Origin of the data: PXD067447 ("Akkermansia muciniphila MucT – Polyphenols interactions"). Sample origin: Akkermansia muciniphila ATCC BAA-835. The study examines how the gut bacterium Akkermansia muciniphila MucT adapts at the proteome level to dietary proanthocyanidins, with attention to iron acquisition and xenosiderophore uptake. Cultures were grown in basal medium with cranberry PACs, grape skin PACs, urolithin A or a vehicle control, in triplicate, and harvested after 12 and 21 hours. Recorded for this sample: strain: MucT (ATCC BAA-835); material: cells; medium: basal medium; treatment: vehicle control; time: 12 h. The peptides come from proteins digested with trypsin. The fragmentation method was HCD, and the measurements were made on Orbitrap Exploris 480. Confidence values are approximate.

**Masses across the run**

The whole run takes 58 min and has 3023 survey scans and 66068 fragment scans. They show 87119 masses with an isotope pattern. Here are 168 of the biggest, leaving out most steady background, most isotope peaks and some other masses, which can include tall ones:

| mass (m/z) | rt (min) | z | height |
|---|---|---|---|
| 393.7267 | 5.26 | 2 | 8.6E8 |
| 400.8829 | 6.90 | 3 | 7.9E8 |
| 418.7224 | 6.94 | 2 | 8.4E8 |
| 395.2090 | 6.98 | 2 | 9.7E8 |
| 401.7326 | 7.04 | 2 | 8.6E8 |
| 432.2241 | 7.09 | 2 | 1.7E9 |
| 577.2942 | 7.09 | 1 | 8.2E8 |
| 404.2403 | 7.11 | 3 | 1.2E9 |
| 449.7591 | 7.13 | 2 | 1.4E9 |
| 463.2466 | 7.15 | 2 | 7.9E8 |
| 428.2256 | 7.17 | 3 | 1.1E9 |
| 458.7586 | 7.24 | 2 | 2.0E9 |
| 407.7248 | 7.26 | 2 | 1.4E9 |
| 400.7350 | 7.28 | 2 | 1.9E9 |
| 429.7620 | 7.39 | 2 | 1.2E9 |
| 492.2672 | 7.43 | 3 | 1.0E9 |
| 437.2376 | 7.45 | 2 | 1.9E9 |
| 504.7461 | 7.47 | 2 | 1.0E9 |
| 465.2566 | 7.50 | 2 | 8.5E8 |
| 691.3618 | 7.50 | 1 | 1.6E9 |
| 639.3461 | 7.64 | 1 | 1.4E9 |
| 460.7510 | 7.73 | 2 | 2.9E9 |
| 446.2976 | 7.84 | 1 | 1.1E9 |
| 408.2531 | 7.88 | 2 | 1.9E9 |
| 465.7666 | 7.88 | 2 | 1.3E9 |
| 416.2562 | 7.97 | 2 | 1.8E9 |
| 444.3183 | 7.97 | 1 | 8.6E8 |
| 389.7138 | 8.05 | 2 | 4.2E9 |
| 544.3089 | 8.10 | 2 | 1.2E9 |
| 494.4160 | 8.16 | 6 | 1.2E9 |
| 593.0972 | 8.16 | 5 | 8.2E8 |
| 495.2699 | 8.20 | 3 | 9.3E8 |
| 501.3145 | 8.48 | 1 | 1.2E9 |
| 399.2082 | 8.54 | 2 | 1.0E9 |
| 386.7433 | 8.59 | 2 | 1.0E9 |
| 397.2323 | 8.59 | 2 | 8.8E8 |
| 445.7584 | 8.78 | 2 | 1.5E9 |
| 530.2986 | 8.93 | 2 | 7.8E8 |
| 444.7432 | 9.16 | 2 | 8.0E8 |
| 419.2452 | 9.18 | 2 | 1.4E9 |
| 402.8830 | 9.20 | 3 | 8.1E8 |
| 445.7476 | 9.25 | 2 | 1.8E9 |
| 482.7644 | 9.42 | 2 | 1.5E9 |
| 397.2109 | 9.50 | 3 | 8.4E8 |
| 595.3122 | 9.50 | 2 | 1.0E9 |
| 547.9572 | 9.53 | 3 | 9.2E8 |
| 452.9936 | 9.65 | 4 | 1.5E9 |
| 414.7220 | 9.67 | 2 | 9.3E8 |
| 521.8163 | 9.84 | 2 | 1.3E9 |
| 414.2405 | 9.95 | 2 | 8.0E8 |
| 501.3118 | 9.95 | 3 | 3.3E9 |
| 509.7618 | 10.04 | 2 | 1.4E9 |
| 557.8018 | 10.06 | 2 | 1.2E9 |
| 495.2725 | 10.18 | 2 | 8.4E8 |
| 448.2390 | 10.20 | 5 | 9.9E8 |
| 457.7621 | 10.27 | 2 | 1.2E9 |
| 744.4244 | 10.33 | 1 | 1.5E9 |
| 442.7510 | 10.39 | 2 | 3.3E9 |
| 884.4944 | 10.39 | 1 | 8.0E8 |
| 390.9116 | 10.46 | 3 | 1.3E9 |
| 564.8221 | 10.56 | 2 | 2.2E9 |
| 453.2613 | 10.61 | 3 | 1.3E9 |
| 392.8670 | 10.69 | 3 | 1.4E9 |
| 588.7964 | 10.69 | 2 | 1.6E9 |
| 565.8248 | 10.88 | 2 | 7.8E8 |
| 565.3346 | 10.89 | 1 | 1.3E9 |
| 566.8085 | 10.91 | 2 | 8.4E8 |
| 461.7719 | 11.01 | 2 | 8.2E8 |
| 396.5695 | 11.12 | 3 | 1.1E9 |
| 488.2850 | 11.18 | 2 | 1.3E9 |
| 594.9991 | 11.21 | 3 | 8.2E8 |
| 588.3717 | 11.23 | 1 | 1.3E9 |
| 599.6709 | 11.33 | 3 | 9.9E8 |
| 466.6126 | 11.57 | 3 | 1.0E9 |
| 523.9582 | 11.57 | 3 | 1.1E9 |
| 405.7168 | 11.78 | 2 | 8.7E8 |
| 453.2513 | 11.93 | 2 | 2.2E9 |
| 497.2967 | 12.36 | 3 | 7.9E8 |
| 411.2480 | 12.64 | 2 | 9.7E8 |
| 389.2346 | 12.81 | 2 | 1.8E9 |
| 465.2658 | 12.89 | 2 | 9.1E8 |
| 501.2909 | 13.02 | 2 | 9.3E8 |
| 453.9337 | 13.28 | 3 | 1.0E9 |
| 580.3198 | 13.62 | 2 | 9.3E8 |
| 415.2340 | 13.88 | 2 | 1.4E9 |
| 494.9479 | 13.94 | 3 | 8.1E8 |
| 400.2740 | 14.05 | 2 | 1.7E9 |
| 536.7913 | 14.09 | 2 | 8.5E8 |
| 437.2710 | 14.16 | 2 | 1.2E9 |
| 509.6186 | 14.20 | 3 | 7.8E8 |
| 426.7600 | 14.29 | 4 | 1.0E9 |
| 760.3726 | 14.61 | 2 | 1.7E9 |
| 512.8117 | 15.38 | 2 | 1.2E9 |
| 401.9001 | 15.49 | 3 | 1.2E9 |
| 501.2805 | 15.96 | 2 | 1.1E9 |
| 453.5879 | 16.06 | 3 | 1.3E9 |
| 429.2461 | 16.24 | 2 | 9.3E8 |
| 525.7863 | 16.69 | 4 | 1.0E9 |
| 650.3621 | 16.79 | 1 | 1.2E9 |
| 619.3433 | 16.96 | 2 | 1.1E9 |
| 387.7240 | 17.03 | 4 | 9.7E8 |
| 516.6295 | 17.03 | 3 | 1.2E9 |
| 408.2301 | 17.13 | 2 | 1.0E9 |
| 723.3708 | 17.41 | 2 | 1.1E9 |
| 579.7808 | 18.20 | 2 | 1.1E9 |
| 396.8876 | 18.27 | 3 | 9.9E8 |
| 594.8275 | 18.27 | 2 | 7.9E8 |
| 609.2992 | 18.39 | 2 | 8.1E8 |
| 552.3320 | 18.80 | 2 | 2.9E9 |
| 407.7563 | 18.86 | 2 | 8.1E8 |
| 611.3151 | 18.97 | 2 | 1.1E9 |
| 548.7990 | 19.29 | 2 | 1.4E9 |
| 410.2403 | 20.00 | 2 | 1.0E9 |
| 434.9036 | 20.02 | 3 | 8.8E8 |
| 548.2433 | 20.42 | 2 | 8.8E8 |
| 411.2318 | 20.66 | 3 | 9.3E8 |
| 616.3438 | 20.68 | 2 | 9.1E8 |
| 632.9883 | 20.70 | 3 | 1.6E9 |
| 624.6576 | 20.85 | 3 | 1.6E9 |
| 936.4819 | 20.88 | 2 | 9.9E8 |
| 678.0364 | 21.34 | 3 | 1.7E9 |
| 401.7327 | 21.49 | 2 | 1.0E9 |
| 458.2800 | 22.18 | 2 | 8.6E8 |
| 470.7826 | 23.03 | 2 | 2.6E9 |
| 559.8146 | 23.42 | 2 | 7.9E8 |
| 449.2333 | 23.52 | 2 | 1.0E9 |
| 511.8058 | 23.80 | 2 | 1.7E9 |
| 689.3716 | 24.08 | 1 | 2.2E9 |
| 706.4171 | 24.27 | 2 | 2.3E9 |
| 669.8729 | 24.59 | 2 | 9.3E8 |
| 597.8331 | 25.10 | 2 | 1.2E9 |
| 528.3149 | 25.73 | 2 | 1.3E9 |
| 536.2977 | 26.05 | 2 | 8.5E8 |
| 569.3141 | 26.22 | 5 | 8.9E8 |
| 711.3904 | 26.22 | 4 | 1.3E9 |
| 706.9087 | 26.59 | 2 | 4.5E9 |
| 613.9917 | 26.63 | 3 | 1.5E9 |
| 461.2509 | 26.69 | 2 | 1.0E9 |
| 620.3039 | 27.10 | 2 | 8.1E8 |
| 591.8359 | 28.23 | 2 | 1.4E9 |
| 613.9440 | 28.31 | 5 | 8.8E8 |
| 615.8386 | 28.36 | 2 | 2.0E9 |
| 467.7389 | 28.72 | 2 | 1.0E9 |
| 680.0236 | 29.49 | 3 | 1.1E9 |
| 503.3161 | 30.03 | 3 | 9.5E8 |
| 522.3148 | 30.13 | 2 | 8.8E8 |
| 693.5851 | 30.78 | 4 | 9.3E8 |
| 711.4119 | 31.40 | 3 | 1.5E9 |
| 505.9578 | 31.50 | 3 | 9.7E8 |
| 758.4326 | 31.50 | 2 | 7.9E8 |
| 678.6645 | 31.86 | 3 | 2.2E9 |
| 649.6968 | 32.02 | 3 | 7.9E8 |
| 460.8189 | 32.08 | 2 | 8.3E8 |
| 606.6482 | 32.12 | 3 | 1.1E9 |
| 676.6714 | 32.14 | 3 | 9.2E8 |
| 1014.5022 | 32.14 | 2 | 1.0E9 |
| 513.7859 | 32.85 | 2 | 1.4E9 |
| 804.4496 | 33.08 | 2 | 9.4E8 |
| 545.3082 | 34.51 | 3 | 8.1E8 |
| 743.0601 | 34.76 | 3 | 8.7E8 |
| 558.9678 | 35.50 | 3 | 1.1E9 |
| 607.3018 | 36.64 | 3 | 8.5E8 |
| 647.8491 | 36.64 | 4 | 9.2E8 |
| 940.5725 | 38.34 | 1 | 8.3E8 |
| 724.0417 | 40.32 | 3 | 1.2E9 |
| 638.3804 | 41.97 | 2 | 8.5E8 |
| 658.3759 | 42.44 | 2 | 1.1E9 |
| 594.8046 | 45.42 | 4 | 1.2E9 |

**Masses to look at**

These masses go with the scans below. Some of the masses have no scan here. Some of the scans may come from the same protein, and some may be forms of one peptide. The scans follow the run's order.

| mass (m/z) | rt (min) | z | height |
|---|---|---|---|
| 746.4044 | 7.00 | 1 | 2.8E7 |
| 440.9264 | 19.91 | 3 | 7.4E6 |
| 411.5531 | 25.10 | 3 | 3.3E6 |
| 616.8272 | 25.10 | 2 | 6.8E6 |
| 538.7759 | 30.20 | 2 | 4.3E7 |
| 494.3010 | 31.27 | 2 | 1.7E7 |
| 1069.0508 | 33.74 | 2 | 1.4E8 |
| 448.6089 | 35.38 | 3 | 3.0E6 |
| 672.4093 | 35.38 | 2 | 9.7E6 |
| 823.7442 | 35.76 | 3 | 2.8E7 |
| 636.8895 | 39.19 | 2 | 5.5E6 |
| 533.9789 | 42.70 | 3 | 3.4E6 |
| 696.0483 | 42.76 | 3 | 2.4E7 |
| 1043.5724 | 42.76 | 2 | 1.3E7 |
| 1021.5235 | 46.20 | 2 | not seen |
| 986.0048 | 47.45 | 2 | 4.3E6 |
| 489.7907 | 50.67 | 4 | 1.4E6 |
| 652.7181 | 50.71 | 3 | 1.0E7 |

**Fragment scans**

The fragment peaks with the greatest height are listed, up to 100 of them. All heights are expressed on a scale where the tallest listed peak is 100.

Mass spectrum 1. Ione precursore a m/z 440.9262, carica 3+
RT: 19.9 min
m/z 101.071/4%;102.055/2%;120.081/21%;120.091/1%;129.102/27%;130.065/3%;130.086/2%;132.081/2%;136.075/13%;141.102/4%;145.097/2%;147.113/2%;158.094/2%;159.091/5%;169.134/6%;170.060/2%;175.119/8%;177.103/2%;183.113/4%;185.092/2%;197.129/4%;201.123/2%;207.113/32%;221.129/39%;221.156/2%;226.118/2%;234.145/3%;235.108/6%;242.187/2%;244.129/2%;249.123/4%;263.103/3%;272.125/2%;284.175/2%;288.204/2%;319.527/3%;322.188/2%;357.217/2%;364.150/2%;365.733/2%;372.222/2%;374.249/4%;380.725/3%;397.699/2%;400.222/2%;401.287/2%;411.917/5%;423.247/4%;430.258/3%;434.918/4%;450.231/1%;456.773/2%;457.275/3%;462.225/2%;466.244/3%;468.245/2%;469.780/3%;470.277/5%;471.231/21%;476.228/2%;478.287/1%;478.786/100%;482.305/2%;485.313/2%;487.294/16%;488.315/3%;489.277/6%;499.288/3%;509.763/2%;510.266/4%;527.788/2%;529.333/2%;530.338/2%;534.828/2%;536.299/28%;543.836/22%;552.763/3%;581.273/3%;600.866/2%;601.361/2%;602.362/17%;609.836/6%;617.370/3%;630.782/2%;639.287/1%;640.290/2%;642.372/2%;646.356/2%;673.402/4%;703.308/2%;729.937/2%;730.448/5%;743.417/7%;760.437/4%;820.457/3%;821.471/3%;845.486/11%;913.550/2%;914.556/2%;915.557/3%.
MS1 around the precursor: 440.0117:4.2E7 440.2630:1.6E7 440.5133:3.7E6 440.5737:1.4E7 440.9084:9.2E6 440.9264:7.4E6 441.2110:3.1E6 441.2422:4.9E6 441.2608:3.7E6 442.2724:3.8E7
Proposed peptide: SFLKDKGGSLLR (almost certain, 99%)
Peak annotations: y9-17^2+ at 478.79 | a2 at 207.11 | y10^2+ at 543.84 | imm(F) at 120.08 | y6 at 602.36 | y9^2+ at 487.29 | y8 at 845.49 | y1 at 175.12 | b2 at 235.11 | y11^3+ at 411.92 | precursor-18^3+ at 434.92 | y8^2+ at 423.25 | internal SL-18 at 183.11 | y11^2+ at 617.37 | y4 at 488.32 | y10-18^2+ at 534.83 | y7^2+ at 365.73 | internal KD at 244.13 | y2 at 288.20 | y7-17^2+ at 357.22 | internal KDK at 372.22 | internal SL at 201.12 | y1-17 at 158.09 | y3 at 401.29 | internal LK at 242.19 | y9-18^2+ at 478.29

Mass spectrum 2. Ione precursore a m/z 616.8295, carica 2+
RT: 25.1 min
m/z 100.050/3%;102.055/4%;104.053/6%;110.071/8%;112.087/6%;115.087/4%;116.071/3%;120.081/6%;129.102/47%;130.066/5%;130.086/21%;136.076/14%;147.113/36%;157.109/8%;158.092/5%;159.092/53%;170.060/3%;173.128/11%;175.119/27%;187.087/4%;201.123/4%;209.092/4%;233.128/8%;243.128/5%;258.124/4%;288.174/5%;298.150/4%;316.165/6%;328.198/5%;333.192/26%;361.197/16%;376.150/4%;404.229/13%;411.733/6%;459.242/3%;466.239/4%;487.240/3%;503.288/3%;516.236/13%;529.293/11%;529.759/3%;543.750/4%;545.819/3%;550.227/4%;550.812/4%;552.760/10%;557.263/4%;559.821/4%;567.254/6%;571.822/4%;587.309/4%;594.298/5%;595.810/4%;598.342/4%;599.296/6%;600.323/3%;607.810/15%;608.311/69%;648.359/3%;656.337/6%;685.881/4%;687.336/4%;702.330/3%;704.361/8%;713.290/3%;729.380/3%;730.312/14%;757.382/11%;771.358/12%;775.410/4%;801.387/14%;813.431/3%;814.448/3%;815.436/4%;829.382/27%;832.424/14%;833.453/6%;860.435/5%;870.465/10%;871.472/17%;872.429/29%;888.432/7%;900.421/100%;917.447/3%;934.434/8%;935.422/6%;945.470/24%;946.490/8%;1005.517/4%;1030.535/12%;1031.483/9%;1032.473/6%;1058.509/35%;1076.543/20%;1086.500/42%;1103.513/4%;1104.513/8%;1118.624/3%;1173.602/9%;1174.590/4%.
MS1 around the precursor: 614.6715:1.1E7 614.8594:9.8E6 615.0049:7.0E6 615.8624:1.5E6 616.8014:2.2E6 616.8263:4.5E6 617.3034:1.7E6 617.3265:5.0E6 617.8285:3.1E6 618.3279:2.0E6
Proposed peptide: RMIGAPMMGIR (highly likely, 90%)
Peak annotations: precursor-17^2+ at 608.31 | y1 at 175.12 | y10 at 1076.54 | precursor-18^2+ at 607.81 | y8 at 832.42 | b7 at 757.38 | b5 at 529.29 | y1-18 at 157.11 | y6 at 704.36 | b8 at 888.43 | imm(M) at 104.05 | imm(R-17) at 112.09 | y1-17 at 158.09 | a8 at 860.44 | y3-17 at 328.20 | y6-17 at 687.34 | y7 at 775.41 | b10^2+ at 529.76 | y4-17 at 459.24

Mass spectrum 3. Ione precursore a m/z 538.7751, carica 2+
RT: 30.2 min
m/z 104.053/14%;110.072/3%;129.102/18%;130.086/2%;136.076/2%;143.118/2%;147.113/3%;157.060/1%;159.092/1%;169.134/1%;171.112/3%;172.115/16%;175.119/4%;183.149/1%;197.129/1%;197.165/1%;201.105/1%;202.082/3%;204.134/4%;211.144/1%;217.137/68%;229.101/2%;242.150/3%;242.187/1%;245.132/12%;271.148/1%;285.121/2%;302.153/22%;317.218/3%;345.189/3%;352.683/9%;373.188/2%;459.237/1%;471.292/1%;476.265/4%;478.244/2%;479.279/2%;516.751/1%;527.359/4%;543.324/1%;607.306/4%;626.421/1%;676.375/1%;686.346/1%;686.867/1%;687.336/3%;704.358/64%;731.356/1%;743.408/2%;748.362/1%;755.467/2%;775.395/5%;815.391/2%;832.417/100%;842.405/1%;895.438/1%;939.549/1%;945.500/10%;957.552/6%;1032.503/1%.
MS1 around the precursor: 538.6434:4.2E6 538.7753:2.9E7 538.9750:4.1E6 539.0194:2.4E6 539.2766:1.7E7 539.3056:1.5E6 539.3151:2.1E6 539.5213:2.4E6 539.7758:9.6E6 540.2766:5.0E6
Compared with scan 2, the neutral mass is about 156.11 Da lighter. The peaks in common include that scan's y1, y6, y7 and y8. Moved by the same mass: that scan's b5 to 373.19 (b4 here).
Proposed peptide: MIGAPMMGIR (almost certain, 99%)
Peak annotations: y8 at 832.42 | a2 at 217.14 | y6 at 704.36 | b3 at 302.15 | imm(M) at 104.05 | b2 at 245.13 | y9 at 945.50 | y6^2+ at 352.68 | y7 at 775.40 | y1 at 175.12 | y5 at 607.31 | y4 at 476.27 | y6-17 at 687.34 | internal IGA at 242.15 | internal IG at 171.11 | b4 at 373.19 | internal IG-28 at 143.12 | y8-17 at 815.39 | internal PM at 229.10 | y4-17 at 459.24 | internal PM-28 at 201.11
Probably mixed in: KIMDGWKEVPILGK (3+), giving y1 at 147.11 | y2 at 204.13 | b2 at 242.19 | y3 at 317.22 | y6 at 626.42 | b6 at 731.36 | y7 at 755.47

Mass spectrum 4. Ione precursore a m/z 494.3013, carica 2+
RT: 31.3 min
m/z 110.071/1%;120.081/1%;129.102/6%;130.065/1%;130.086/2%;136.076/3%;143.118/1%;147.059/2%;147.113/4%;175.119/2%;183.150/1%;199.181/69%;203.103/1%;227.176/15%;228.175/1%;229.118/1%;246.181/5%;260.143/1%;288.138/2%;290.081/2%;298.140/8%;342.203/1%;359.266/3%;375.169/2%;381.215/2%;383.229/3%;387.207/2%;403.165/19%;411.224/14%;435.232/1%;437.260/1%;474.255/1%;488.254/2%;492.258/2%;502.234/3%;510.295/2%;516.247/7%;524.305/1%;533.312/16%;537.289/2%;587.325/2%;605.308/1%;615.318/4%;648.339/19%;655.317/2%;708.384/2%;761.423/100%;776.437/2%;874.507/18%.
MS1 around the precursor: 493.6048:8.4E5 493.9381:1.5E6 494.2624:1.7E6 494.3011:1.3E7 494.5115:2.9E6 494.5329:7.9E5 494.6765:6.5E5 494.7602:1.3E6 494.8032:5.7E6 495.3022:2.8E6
Proposed peptide: LILDC[+71.0371]IVK (highly likely, 90%)
Peak annotations: y6 at 761.42 | a2 at 199.18 | y5 at 648.34 | internal LDC[+71.0371] at 403.17 | y7 at 874.51 | y4 at 533.31 | b2 at 227.18 | internal ILDC[+71.0371] at 516.25 | y1-18 at 129.10 | y2 at 246.18 | y1 at 147.11 | y3 at 359.27 | internal DC[+71.0371]IV at 502.23 | internal C[+71.0371]I at 288.14 | internal DC[+71.0371] at 290.08 | internal C[+71.0371]IV at 387.21 | y1-17 at 130.09 | y6^2+ at 381.22 | internal ILD at 342.20 | internal LD at 229.12 | internal C[+71.0371]I-28 at 260.14

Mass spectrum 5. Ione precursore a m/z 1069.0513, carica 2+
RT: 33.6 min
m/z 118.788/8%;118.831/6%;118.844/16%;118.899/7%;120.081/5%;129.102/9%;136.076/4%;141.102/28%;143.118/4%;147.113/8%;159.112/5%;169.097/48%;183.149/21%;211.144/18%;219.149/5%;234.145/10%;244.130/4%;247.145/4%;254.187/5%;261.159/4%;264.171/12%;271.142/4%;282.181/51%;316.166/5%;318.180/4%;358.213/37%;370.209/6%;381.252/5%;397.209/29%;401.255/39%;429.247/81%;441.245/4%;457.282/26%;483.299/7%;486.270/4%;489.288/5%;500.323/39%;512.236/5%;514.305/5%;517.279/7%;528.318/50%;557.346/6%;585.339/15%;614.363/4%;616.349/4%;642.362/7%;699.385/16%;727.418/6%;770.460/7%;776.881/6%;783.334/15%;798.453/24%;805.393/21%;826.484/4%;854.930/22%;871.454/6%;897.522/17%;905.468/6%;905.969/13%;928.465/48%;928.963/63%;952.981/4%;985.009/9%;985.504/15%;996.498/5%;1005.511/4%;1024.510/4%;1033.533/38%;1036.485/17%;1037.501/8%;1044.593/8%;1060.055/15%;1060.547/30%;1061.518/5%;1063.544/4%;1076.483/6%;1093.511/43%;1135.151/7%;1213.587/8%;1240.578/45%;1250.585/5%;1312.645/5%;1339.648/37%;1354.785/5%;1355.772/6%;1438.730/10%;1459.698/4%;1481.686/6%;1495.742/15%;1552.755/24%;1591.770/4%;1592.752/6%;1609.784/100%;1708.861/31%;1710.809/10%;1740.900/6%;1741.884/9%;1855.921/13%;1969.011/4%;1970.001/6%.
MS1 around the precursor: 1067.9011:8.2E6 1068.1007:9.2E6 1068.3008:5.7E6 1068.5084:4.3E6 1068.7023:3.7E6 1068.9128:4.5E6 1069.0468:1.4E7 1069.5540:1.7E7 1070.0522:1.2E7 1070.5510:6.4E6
Proposed peptide: LFPNLYHFEEYGVPQKR (more likely than not, 70%)
Peak annotations: b13 at 1609.78 | y4 at 528.32 | b3 at 358.21 | precursor-17^2+ at 1060.55 | y12 at 1552.76 | b13^2+ at 805.39 | precursor-18^2+ at 1060.06 | b5 at 585.34 | y12^2+ at 776.88 | a5 at 557.35 | b13-17 at 1592.75 | imm(F) at 120.08 | b13-18 at 1591.77 | b2 at 261.16 | imm(Y) at 136.08

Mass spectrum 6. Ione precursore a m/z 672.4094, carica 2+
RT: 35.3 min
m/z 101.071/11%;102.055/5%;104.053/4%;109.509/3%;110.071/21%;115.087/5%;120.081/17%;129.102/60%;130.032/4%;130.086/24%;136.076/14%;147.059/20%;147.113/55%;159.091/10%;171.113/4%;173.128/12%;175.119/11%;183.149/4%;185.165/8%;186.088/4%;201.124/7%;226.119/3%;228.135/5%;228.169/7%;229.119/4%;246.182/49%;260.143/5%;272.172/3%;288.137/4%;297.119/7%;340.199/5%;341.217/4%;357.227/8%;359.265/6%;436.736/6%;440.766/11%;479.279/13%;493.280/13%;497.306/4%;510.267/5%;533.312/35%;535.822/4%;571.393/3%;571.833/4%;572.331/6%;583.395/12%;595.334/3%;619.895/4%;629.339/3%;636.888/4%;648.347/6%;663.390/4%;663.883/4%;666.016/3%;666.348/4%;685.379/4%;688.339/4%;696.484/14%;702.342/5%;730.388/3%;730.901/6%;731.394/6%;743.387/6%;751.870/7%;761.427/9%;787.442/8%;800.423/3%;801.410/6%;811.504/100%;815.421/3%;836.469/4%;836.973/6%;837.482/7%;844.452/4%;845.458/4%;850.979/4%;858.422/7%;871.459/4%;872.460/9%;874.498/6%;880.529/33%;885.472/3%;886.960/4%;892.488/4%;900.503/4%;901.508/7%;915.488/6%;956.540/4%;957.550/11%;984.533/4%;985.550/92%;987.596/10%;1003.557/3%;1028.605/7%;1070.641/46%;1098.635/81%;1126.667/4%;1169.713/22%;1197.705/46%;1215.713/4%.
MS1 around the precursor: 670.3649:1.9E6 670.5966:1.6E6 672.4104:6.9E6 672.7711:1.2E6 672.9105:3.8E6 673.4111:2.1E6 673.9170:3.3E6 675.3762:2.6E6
Compared with scan 4, the neutral mass is about 356.22 Da heavier. Shared peaks include scan 4's y1, y2, y3, y4 and y6. Shifted by that mass: scan 4's b2 to 583.40 (b5 here).
Proposed peptide: SIRLILDC[+71.0371]IVK (highly likely, 90%)
Peak annotations: b7 at 811.50 | b8 at 985.55 | b9 at 1098.64 | y1-18 at 129.10 | y1 at 147.11 | y2 at 246.18 | b10 at 1197.71 | a9 at 1070.64 | y4 at 533.31 | y1-17 at 130.09 | a10 at 1169.71 | b6 at 696.48 | b8^2+ at 493.28 | a2 at 173.13 | b5 at 583.40 | a8 at 957.55 | y8 at 987.60 | y6 at 761.43 | b3 at 357.23 | b2 at 201.12 | y2-18 at 228.17 | y3 at 359.27 | b3-17 at 340.20 | internal C[+71.0371]I-28 at 260.14 | internal C[+71.0371]I at 288.14 | y9-17 at 1126.67 | internal LD at 229.12

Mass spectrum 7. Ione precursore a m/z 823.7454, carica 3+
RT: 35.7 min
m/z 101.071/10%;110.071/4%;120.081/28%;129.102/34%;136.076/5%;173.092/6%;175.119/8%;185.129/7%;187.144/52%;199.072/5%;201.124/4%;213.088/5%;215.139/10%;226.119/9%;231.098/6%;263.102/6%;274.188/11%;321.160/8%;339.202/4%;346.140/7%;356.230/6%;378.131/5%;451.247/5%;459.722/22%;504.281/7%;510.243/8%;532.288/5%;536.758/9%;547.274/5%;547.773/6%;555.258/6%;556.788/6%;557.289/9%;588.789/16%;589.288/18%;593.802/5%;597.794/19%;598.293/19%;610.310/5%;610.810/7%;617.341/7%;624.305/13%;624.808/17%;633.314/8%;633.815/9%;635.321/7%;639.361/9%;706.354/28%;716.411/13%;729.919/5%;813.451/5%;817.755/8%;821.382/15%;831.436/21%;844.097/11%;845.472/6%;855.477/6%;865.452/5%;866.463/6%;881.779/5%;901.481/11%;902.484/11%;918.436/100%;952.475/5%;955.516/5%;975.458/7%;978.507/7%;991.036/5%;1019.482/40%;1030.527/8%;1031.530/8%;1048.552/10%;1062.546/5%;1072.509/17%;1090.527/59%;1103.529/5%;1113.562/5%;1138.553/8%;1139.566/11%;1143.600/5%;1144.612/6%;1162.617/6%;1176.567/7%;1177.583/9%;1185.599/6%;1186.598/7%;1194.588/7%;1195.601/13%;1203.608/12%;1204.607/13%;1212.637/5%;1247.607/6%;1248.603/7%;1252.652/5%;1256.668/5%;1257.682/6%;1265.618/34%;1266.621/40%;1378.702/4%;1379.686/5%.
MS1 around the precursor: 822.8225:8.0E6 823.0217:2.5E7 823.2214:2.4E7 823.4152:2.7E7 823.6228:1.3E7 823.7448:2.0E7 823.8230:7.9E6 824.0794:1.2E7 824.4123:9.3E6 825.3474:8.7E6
Proposed peptide: not identified
Some peaks fit a peptide that may have been co-isolated: KVQGGFVDFDTAIATPDAMTEVR (3+), giving y1 at 175.12 | y2 at 274.19 | b3 at 356.23 | y4 at 504.28 | b6 at 617.34 | y5 at 635.32 | y6 at 706.35 | b7 at 716.41 | y7 at 821.38 | b8 at 831.44 | y8 at 918.44 | b9 at 978.51 | y9 at 1019.48 | y10 at 1090.53 | y11 at 1203.61 | b12 at 1265.62 | b13 at 1378.70

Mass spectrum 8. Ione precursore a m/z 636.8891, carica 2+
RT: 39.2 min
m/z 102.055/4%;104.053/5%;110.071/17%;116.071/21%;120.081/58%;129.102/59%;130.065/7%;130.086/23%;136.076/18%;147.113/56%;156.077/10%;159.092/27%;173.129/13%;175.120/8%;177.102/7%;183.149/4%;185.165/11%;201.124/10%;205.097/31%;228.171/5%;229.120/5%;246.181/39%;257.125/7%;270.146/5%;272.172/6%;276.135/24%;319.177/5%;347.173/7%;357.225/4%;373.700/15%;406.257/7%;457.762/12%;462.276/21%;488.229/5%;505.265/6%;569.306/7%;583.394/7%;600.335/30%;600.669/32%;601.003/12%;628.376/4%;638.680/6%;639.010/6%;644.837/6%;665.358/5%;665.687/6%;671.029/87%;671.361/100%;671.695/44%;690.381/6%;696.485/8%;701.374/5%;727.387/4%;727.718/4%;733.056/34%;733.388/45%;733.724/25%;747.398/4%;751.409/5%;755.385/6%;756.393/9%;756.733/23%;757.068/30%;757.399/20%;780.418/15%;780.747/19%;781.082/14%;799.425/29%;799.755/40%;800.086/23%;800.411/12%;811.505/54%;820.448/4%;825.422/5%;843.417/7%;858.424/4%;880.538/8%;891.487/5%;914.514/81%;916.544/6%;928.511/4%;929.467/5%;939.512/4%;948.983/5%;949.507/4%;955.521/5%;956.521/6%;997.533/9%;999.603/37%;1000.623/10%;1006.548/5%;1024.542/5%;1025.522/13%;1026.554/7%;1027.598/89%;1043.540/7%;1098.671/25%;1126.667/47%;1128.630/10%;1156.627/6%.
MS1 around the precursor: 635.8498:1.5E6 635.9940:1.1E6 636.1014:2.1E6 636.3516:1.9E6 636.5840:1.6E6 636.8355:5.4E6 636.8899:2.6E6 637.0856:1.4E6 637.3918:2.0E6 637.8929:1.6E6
Relative to scan 6, the neutral mass is about 71.04 Da lighter. Shared peaks include scan 6's b2, b3, b5, b7, y1 and y2. Shifted by that mass, divided by the ion's charge: scan 6's b8 to 914.51, b8^2+ to 457.76, b9 to 1027.60, b10 to 1126.67, y4 to 462.28.
Proposed peptide: SIRLILDCIVK (almost certain, 99%)
Peak annotations: b9 at 1027.60 | b8 at 914.51 | y1-18 at 129.10 | y1 at 147.11 | b7 at 811.51 | b10 at 1126.67 | y2 at 246.18 | a9 at 999.60 | a10 at 1098.67 | y1-17 at 130.09 | y4 at 462.28 | a2 at 173.13 | b8^2+ at 457.76 | b2 at 201.12 | b7^2+ at 406.26 | b5 at 583.39 | y6 at 690.38 | y2-18 at 228.17 | b3 at 357.23 | precursor-17^2+ at 628.38

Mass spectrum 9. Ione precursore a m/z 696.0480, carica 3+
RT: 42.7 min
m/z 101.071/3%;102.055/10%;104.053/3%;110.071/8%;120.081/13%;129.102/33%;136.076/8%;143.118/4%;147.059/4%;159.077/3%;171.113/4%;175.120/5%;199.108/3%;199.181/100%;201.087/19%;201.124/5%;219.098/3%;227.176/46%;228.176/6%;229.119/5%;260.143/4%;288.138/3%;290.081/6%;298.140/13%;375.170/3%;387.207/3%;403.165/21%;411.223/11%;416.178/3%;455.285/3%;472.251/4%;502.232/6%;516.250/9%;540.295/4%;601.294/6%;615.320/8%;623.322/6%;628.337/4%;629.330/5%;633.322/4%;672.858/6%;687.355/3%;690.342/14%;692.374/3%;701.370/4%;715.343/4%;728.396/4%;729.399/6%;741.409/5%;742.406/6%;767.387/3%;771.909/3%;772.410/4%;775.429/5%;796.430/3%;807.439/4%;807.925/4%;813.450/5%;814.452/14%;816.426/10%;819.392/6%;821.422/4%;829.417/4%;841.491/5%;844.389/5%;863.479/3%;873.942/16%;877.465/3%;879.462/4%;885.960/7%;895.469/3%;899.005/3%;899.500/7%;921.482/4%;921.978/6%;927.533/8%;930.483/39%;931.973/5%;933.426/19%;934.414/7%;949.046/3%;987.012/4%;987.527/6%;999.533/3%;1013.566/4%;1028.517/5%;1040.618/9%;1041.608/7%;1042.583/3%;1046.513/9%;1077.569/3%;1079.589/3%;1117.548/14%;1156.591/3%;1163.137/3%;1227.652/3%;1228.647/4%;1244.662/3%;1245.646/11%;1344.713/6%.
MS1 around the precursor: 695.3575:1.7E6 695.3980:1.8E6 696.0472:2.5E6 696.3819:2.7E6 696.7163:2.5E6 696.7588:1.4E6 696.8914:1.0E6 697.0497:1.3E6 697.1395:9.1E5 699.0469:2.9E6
Relative to scan 4, the neutral mass is about 1098.53 Da heavier. Recurring here: that scan's b2. Moved by the same mass, divided by the ion's charge: that scan's y1 to 1245.65 (y13 here), y2 to 1344.71 (y14 here), y6^2+ to 930.48 (y18^2+ here).
Proposed peptide: LILDC[+71.0371]IVKAINEGKGASAEA (highly likely, 90%)
Peak annotations: a2 at 199.18 | b2 at 227.18 | y18^2+ at 930.48 | internal LDC[+71.0371] at 403.17 | y10 at 933.43 | y2-18 at 201.09 | y17^2+ at 873.94 | y12 at 1117.55 | y8 at 690.34 | y13 at 1245.65 | imm(E) at 102.06 | y16^2+ at 816.43 | internal ILDC[+71.0371] at 516.25 | b9 at 1040.62 | y11 at 1046.51 | y7-18 at 615.32 | b17^2+ 13C at 899.50 | y18-17^2+ at 921.98 | internal DC[+71.0371] at 290.08 | y14 at 1344.71 | b6 at 742.41 | y14^2+ at 672.86 | y15^2+ at 729.40 | internal DC[+71.0371]IV at 502.23 | y13^2+ at 623.32 | y9 at 819.39 | internal LD at 229.12 | b7 at 841.49 | internal LD-28 at 201.12 | b5 at 629.33 | y11-18 at 1028.52 | y19^2+ at 987.01 | y18-18^2+ at 921.48 | internal C[+71.0371]I-28 at 260.14 | y7 at 633.32 | y16-17^2+ at 807.93 | y13-18 13C at 1228.65 | b17^2+ at 899.01 | internal AS at 159.08 | internal C[+71.0371]IV at 387.21 | b4 at 455.29 | y2 at 219.10 | y13-18 at 1227.65 | internal C[+71.0371]I at 288.14

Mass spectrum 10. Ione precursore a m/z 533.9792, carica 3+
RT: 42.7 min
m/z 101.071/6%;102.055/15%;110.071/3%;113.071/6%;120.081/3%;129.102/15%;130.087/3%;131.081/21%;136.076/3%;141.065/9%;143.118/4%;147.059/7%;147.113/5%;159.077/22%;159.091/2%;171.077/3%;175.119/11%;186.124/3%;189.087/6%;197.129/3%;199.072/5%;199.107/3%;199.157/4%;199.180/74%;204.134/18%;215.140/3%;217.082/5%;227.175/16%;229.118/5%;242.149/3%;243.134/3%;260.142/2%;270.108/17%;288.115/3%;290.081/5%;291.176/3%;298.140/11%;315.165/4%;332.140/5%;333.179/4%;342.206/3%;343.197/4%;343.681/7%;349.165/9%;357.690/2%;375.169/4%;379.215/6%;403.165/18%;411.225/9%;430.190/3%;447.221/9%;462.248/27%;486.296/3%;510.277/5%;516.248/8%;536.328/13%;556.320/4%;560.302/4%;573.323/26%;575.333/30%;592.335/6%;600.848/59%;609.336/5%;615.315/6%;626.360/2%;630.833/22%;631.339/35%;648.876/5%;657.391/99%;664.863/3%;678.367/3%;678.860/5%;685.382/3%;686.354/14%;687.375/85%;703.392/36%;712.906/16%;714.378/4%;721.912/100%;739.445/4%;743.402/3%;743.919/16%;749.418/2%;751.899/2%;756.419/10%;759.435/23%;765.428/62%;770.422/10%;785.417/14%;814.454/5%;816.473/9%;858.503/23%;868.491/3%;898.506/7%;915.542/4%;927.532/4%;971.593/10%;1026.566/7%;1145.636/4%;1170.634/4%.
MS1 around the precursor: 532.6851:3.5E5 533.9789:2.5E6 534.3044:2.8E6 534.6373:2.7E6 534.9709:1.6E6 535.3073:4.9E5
Against scan 9, the neutral mass is about 486.21 Da lighter. The peaks in common include scan 9's b2. Shifted by that mass: scan 9's y7 to 147.11 (y1 here), y8 to 204.13 (y2 here), y9 to 333.18 (y3 here), y10 to 447.22 (y4 here), y11 to 560.30 (y5 here).
Proposed peptide: LILDC[+71.0371]IVKAINEGK (highly likely, 90%)
Peak annotations: y12^2+ at 687.38 | a2 at 199.18 | y6 at 631.34 | y10^2+ at 573.32 | y8 at 858.50 | y7 at 759.44 | y11^2+ at 630.83 | y2 at 204.13 | internal LDC[+71.0371] at 403.17 | y13^2+ at 743.92 | b2 at 227.18 | imm(E) at 102.06 | y1-18 at 129.10 | y9 at 971.59 | y4 at 447.22 | internal ILDC[+71.0371] at 516.25 | y12-17^2+ at 678.86 | y1 at 147.11 | y5 at 560.30 | y10 at 1145.64 | y3 at 333.18 | y3-18 at 315.17 | y1-17 at 130.09 | y2-18 at 186.12 | y12-18^2+ at 678.37 | y4-17 at 430.19 | y9^2+ at 486.30

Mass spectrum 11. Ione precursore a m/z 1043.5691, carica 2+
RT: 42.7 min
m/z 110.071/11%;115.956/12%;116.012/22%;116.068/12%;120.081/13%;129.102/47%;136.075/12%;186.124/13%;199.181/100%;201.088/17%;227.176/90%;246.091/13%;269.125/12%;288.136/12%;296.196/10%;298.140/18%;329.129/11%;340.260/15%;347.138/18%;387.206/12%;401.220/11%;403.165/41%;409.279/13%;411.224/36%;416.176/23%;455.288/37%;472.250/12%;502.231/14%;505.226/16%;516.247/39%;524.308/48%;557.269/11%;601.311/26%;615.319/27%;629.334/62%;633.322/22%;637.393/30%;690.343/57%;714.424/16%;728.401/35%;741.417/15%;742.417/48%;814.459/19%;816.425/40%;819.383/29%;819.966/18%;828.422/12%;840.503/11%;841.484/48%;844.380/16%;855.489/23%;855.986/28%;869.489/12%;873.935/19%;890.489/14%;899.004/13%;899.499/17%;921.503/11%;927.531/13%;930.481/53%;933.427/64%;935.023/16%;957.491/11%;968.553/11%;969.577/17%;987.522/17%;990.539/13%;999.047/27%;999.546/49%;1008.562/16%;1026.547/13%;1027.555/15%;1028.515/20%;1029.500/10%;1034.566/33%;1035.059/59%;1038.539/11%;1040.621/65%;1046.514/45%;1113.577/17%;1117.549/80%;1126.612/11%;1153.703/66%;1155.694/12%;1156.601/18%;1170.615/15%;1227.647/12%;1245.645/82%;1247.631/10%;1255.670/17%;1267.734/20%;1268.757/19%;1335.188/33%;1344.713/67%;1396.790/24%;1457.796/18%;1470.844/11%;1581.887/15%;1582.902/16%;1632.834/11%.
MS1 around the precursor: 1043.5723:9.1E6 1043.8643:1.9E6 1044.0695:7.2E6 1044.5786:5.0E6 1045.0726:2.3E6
Same neutral mass as scan 9, in a different charge state and at about the same time. Recurring here: scan 9's y10, y11, y12, y13, y14, y16^2+, y17^2+ and y18^2+.
Proposed peptide: LILDC[+71.0371]IVKAINEGKGASAEA (highly likely, 90%)
Peak annotations: a2 at 199.18 | b2 at 227.18 | y13 at 1245.65 | y12 at 1117.55 | y14 at 1344.71 | b10 at 1153.70 | b9 at 1040.62 | y10 at 933.43 | b5 at 629.33 | precursor-17^2+ at 1035.06 | y8 at 690.34 | y18^2+ at 930.48 | b19^2+ 13C at 999.55 | b7 at 841.48 | b6 at 742.42 | y11 at 1046.51 | internal LDC[+71.0371] at 403.17 | y16^2+ at 816.43 | internal ILDC[+71.0371] at 516.25 | b4 at 455.29 | precursor-18^2+ at 1034.57 | y9 at 819.38 | b16^2+ 13C at 855.99 | b19^2+ at 999.05 | b12 at 1396.79 | b16^2+ at 855.49 | y7 at 633.32 | b11 at 1267.73 | y17^2+ at 873.94 | b15^2+ at 819.97 | y15 at 1457.80 | b17^2+ 13C at 899.50 | b8 at 969.58 | y2-18 at 201.09 | y6 at 505.23 | a6 at 714.42 | b3 at 340.26 | internal DC[+71.0371]IV at 502.23 | b17-17^2+ at 890.49 | internal GK at 186.12 | b17^2+ at 899.00 | internal C[+71.0371]IV at 387.21 | internal C[+71.0371]I at 288.14

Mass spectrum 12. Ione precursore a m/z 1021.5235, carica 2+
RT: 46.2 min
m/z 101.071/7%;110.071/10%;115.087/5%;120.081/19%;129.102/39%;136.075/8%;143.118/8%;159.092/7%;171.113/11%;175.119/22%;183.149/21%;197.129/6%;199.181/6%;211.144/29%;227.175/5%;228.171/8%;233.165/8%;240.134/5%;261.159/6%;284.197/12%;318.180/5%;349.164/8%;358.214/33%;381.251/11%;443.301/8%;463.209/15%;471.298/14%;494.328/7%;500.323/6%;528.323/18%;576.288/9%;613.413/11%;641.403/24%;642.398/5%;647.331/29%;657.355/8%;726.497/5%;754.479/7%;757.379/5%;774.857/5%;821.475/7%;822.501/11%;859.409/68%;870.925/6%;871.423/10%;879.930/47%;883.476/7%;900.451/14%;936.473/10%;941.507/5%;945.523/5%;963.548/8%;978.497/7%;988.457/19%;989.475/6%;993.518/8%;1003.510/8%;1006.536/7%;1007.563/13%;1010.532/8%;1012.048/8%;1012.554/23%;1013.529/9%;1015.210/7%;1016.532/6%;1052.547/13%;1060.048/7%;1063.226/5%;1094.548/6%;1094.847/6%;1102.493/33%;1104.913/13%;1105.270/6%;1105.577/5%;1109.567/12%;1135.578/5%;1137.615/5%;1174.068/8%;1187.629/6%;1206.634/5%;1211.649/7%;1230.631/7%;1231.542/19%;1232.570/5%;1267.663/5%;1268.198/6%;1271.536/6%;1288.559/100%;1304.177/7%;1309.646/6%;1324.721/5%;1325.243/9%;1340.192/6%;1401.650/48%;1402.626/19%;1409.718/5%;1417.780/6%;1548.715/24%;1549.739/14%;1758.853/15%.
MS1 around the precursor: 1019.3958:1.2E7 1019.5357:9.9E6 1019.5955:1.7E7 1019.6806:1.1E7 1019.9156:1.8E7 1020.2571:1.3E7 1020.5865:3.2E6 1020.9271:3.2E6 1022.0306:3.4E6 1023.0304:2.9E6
Proposed peptide: GLLPLFLGENEPDALNC[+71.0371]R (highly likely, 90%)
Peak annotations: y11 at 1288.56 | y7 at 859.41 | y12 at 1401.65 | y15^2+ at 879.93 | y9 at 1102.49 | internal PLF at 358.21 | y5 at 647.33 | internal LP at 211.14 | b6 at 641.40 | y13 at 1548.72 | y1 at 175.12 | internal LP-28 at 183.15 | y10 at 1231.54 | imm(F) at 120.08 | y8 at 988.46 | internal PLFLG at 528.32 | y3 at 463.21 | y15 at 1758.85 | internal LPLF at 471.30 | b3 at 284.20 | b2 at 171.11 | b4 at 381.25 | y15-17^2+ at 871.42 | y16^2+ at 936.47 | y4 at 576.29 | internal LF-28 at 233.17 | y2 at 349.16 | a2 at 143.12 | b7 at 754.48 | b5 at 494.33 | y15-18^2+ at 870.93 | internal LL-28 at 199.18 | internal LF at 261.16 | y11-17 at 1271.54 | y13^2+ at 774.86 | internal FLG at 318.18 | internal LL at 227.18

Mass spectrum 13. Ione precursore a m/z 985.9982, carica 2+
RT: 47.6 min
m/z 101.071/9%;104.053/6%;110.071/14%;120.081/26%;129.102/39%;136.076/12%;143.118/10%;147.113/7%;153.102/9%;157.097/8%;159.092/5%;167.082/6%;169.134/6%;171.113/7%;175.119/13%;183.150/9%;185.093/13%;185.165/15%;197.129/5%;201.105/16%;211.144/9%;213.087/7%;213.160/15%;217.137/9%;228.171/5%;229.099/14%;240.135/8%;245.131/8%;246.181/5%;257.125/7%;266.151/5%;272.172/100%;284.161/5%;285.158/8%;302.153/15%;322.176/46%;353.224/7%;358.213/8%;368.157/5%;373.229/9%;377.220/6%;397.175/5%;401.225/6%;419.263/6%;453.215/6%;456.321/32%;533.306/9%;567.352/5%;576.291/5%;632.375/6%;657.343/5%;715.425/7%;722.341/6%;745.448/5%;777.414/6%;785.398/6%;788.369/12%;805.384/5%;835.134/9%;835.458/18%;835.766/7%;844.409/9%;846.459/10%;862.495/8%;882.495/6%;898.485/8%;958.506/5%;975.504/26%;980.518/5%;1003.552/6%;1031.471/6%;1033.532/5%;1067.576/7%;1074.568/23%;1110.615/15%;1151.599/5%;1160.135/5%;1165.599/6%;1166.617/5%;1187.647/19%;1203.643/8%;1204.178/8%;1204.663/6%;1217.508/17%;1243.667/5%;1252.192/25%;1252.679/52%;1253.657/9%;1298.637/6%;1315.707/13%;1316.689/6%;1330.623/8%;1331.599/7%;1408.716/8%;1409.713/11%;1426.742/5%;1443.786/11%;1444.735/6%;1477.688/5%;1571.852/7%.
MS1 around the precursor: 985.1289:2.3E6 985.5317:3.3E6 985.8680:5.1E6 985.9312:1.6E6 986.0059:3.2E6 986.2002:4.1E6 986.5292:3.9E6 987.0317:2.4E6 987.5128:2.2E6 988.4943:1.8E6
Relative to scan 12, this peptide measures about 71.05 Da lighter. Shared peaks include scan 12's b2 and y1. Moved by the same mass: that scan's y5 to 576.29, y7 to 788.37, y11 to 1217.51, y12 to 1330.62, y13 to 1477.69.
Proposed peptide: GLLPLFLGENEPDALNCR (highly likely, 90%)
Peak annotations: imm(F) at 120.08 | y11 at 1217.51 | y1 at 175.12 | y7 at 788.37 | a2 at 143.12 | b2-18 at 153.10 | y15^2+ at 844.41 | y12 at 1330.62 | b2 at 171.11 | y9 at 1031.47 | y13 at 1477.69 | y5 at 576.29 | b11-17 at 1166.62
Probably mixed in: LMGVQQQLVEMMQPIVK (2+), giving y1 at 147.11 | b2 at 245.13 | y2 at 246.18 | b3 at 302.15 | b4 at 401.23 | y4 at 456.32 | b6 at 657.34 | b7 at 785.40 | y7 at 846.46 | b8 at 898.49 | y8 at 975.50 | y9 at 1074.57 | y10 at 1187.65 | y11 at 1315.71

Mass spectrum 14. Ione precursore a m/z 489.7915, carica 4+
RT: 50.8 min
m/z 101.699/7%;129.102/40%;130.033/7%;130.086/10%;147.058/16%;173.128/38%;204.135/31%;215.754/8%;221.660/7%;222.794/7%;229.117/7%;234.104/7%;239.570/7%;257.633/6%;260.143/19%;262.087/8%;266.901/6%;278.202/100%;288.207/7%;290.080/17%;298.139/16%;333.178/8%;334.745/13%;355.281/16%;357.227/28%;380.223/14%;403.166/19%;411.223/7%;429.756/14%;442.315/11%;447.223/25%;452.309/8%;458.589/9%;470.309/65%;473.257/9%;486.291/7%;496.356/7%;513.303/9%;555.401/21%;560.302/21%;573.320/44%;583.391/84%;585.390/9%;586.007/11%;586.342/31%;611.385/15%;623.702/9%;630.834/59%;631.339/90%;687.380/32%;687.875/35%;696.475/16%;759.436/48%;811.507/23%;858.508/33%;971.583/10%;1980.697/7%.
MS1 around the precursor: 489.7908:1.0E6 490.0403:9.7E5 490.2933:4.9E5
Compared with scan 10, the neutral mass is about 356.22 Da heavier. The peaks in common include scan 10's y6, y7, y8, y9, y9^2+, y10^2+, y11^2+ and y12^2+. Shifted by that mass: that scan's b2 to 583.39 (b5 here).
Proposed peptide: SIRLILDC[+71.0371]IVKAINEGK (highly likely, 90%)
Peak annotations: y6 at 631.34 | b5 at 583.39 | b4 at 470.31 | y11^2+ at 630.83 | y7 at 759.44 | y10^2+ at 573.32 | y1-18 at 129.10 | a2 at 173.13 | y8 at 858.51 | y12^2+ at 687.38 | y2 at 204.14 | b3 at 357.23 | y4 at 447.22 | b7 at 811.51 | a5 at 555.40 | y5 at 560.30 | internal LDC[+71.0371] at 403.17 | internal DC[+71.0371] at 290.08 | b6 at 696.48 | y7^2+ at 380.22 | y8^2+ at 429.76 | a4 at 442.32 | y15^3+ at 586.01 | y9 at 971.58 | y1-17 at 130.09 | y16^3+ at 623.70 | y12^3+ at 458.59 | y3 at 333.18 | internal DC[+71.0371]-28 at 262.09 | y9^2+ at 486.29 | internal LD at 229.12

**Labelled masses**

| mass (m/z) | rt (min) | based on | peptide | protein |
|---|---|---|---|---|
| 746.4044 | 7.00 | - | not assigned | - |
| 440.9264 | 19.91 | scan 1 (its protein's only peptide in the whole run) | SFLKDKGGSLLR | Uncharacterized protein (B2UNK6) (rests on one peptide) |
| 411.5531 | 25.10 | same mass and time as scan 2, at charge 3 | RMIGAPMMGIR | Uncharacterized protein (B2UP33) |
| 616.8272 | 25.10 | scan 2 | RMIGAPMMGIR | Uncharacterized protein (B2UP33) |
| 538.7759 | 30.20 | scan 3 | MIGAPMMGIR | Uncharacterized protein (B2UP33) |
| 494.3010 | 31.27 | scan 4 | LILDC[+71.0371]IVK | rpsB |
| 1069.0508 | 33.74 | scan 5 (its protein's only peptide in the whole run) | LFPNLYHFEEYGVPQKR (uncertain) | haeIIIM, if the peptide is right (rests on one peptide) |
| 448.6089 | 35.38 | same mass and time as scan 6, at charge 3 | SIRLILDC[+71.0371]IVK | rpsB |
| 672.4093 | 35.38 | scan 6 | SIRLILDC[+71.0371]IVK | rpsB |
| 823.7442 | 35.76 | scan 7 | not assigned | - |
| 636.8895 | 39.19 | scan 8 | SIRLILDCIVK | rpsB |
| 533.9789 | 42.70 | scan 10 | LILDC[+71.0371]IVKAINEGK | rpsB |
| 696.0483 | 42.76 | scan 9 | LILDC[+71.0371]IVKAINEGKGASAEA | rpsB |
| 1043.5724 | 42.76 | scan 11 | LILDC[+71.0371]IVKAINEGKGASAEA | rpsB |
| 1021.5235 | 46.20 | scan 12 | GLLPLFLGENEPDALNC[+71.0371]R | Uncharacterized protein (B2UP33) |
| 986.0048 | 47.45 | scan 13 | GLLPLFLGENEPDALNCR | Uncharacterized protein (B2UP33) |
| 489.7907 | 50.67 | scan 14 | SIRLILDC[+71.0371]IVKAINEGK | rpsB |
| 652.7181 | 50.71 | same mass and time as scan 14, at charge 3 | SIRLILDC[+71.0371]IVKAINEGK | rpsB |

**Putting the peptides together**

- Scans 2, 3, 12 and 13: 3 peptides of Uncharacterized protein (Amuc_1993, B2UP33). These scans cover residues 84-101 and 162-172 of its 315 residues.
- Scans 4, 6, 8, 9, 10, 11 and 14: 5 peptides of Small ribosomal subunit protein uS2 (rpsB, B2UPX6). These scans cover residues 209-231 of its 231 residues.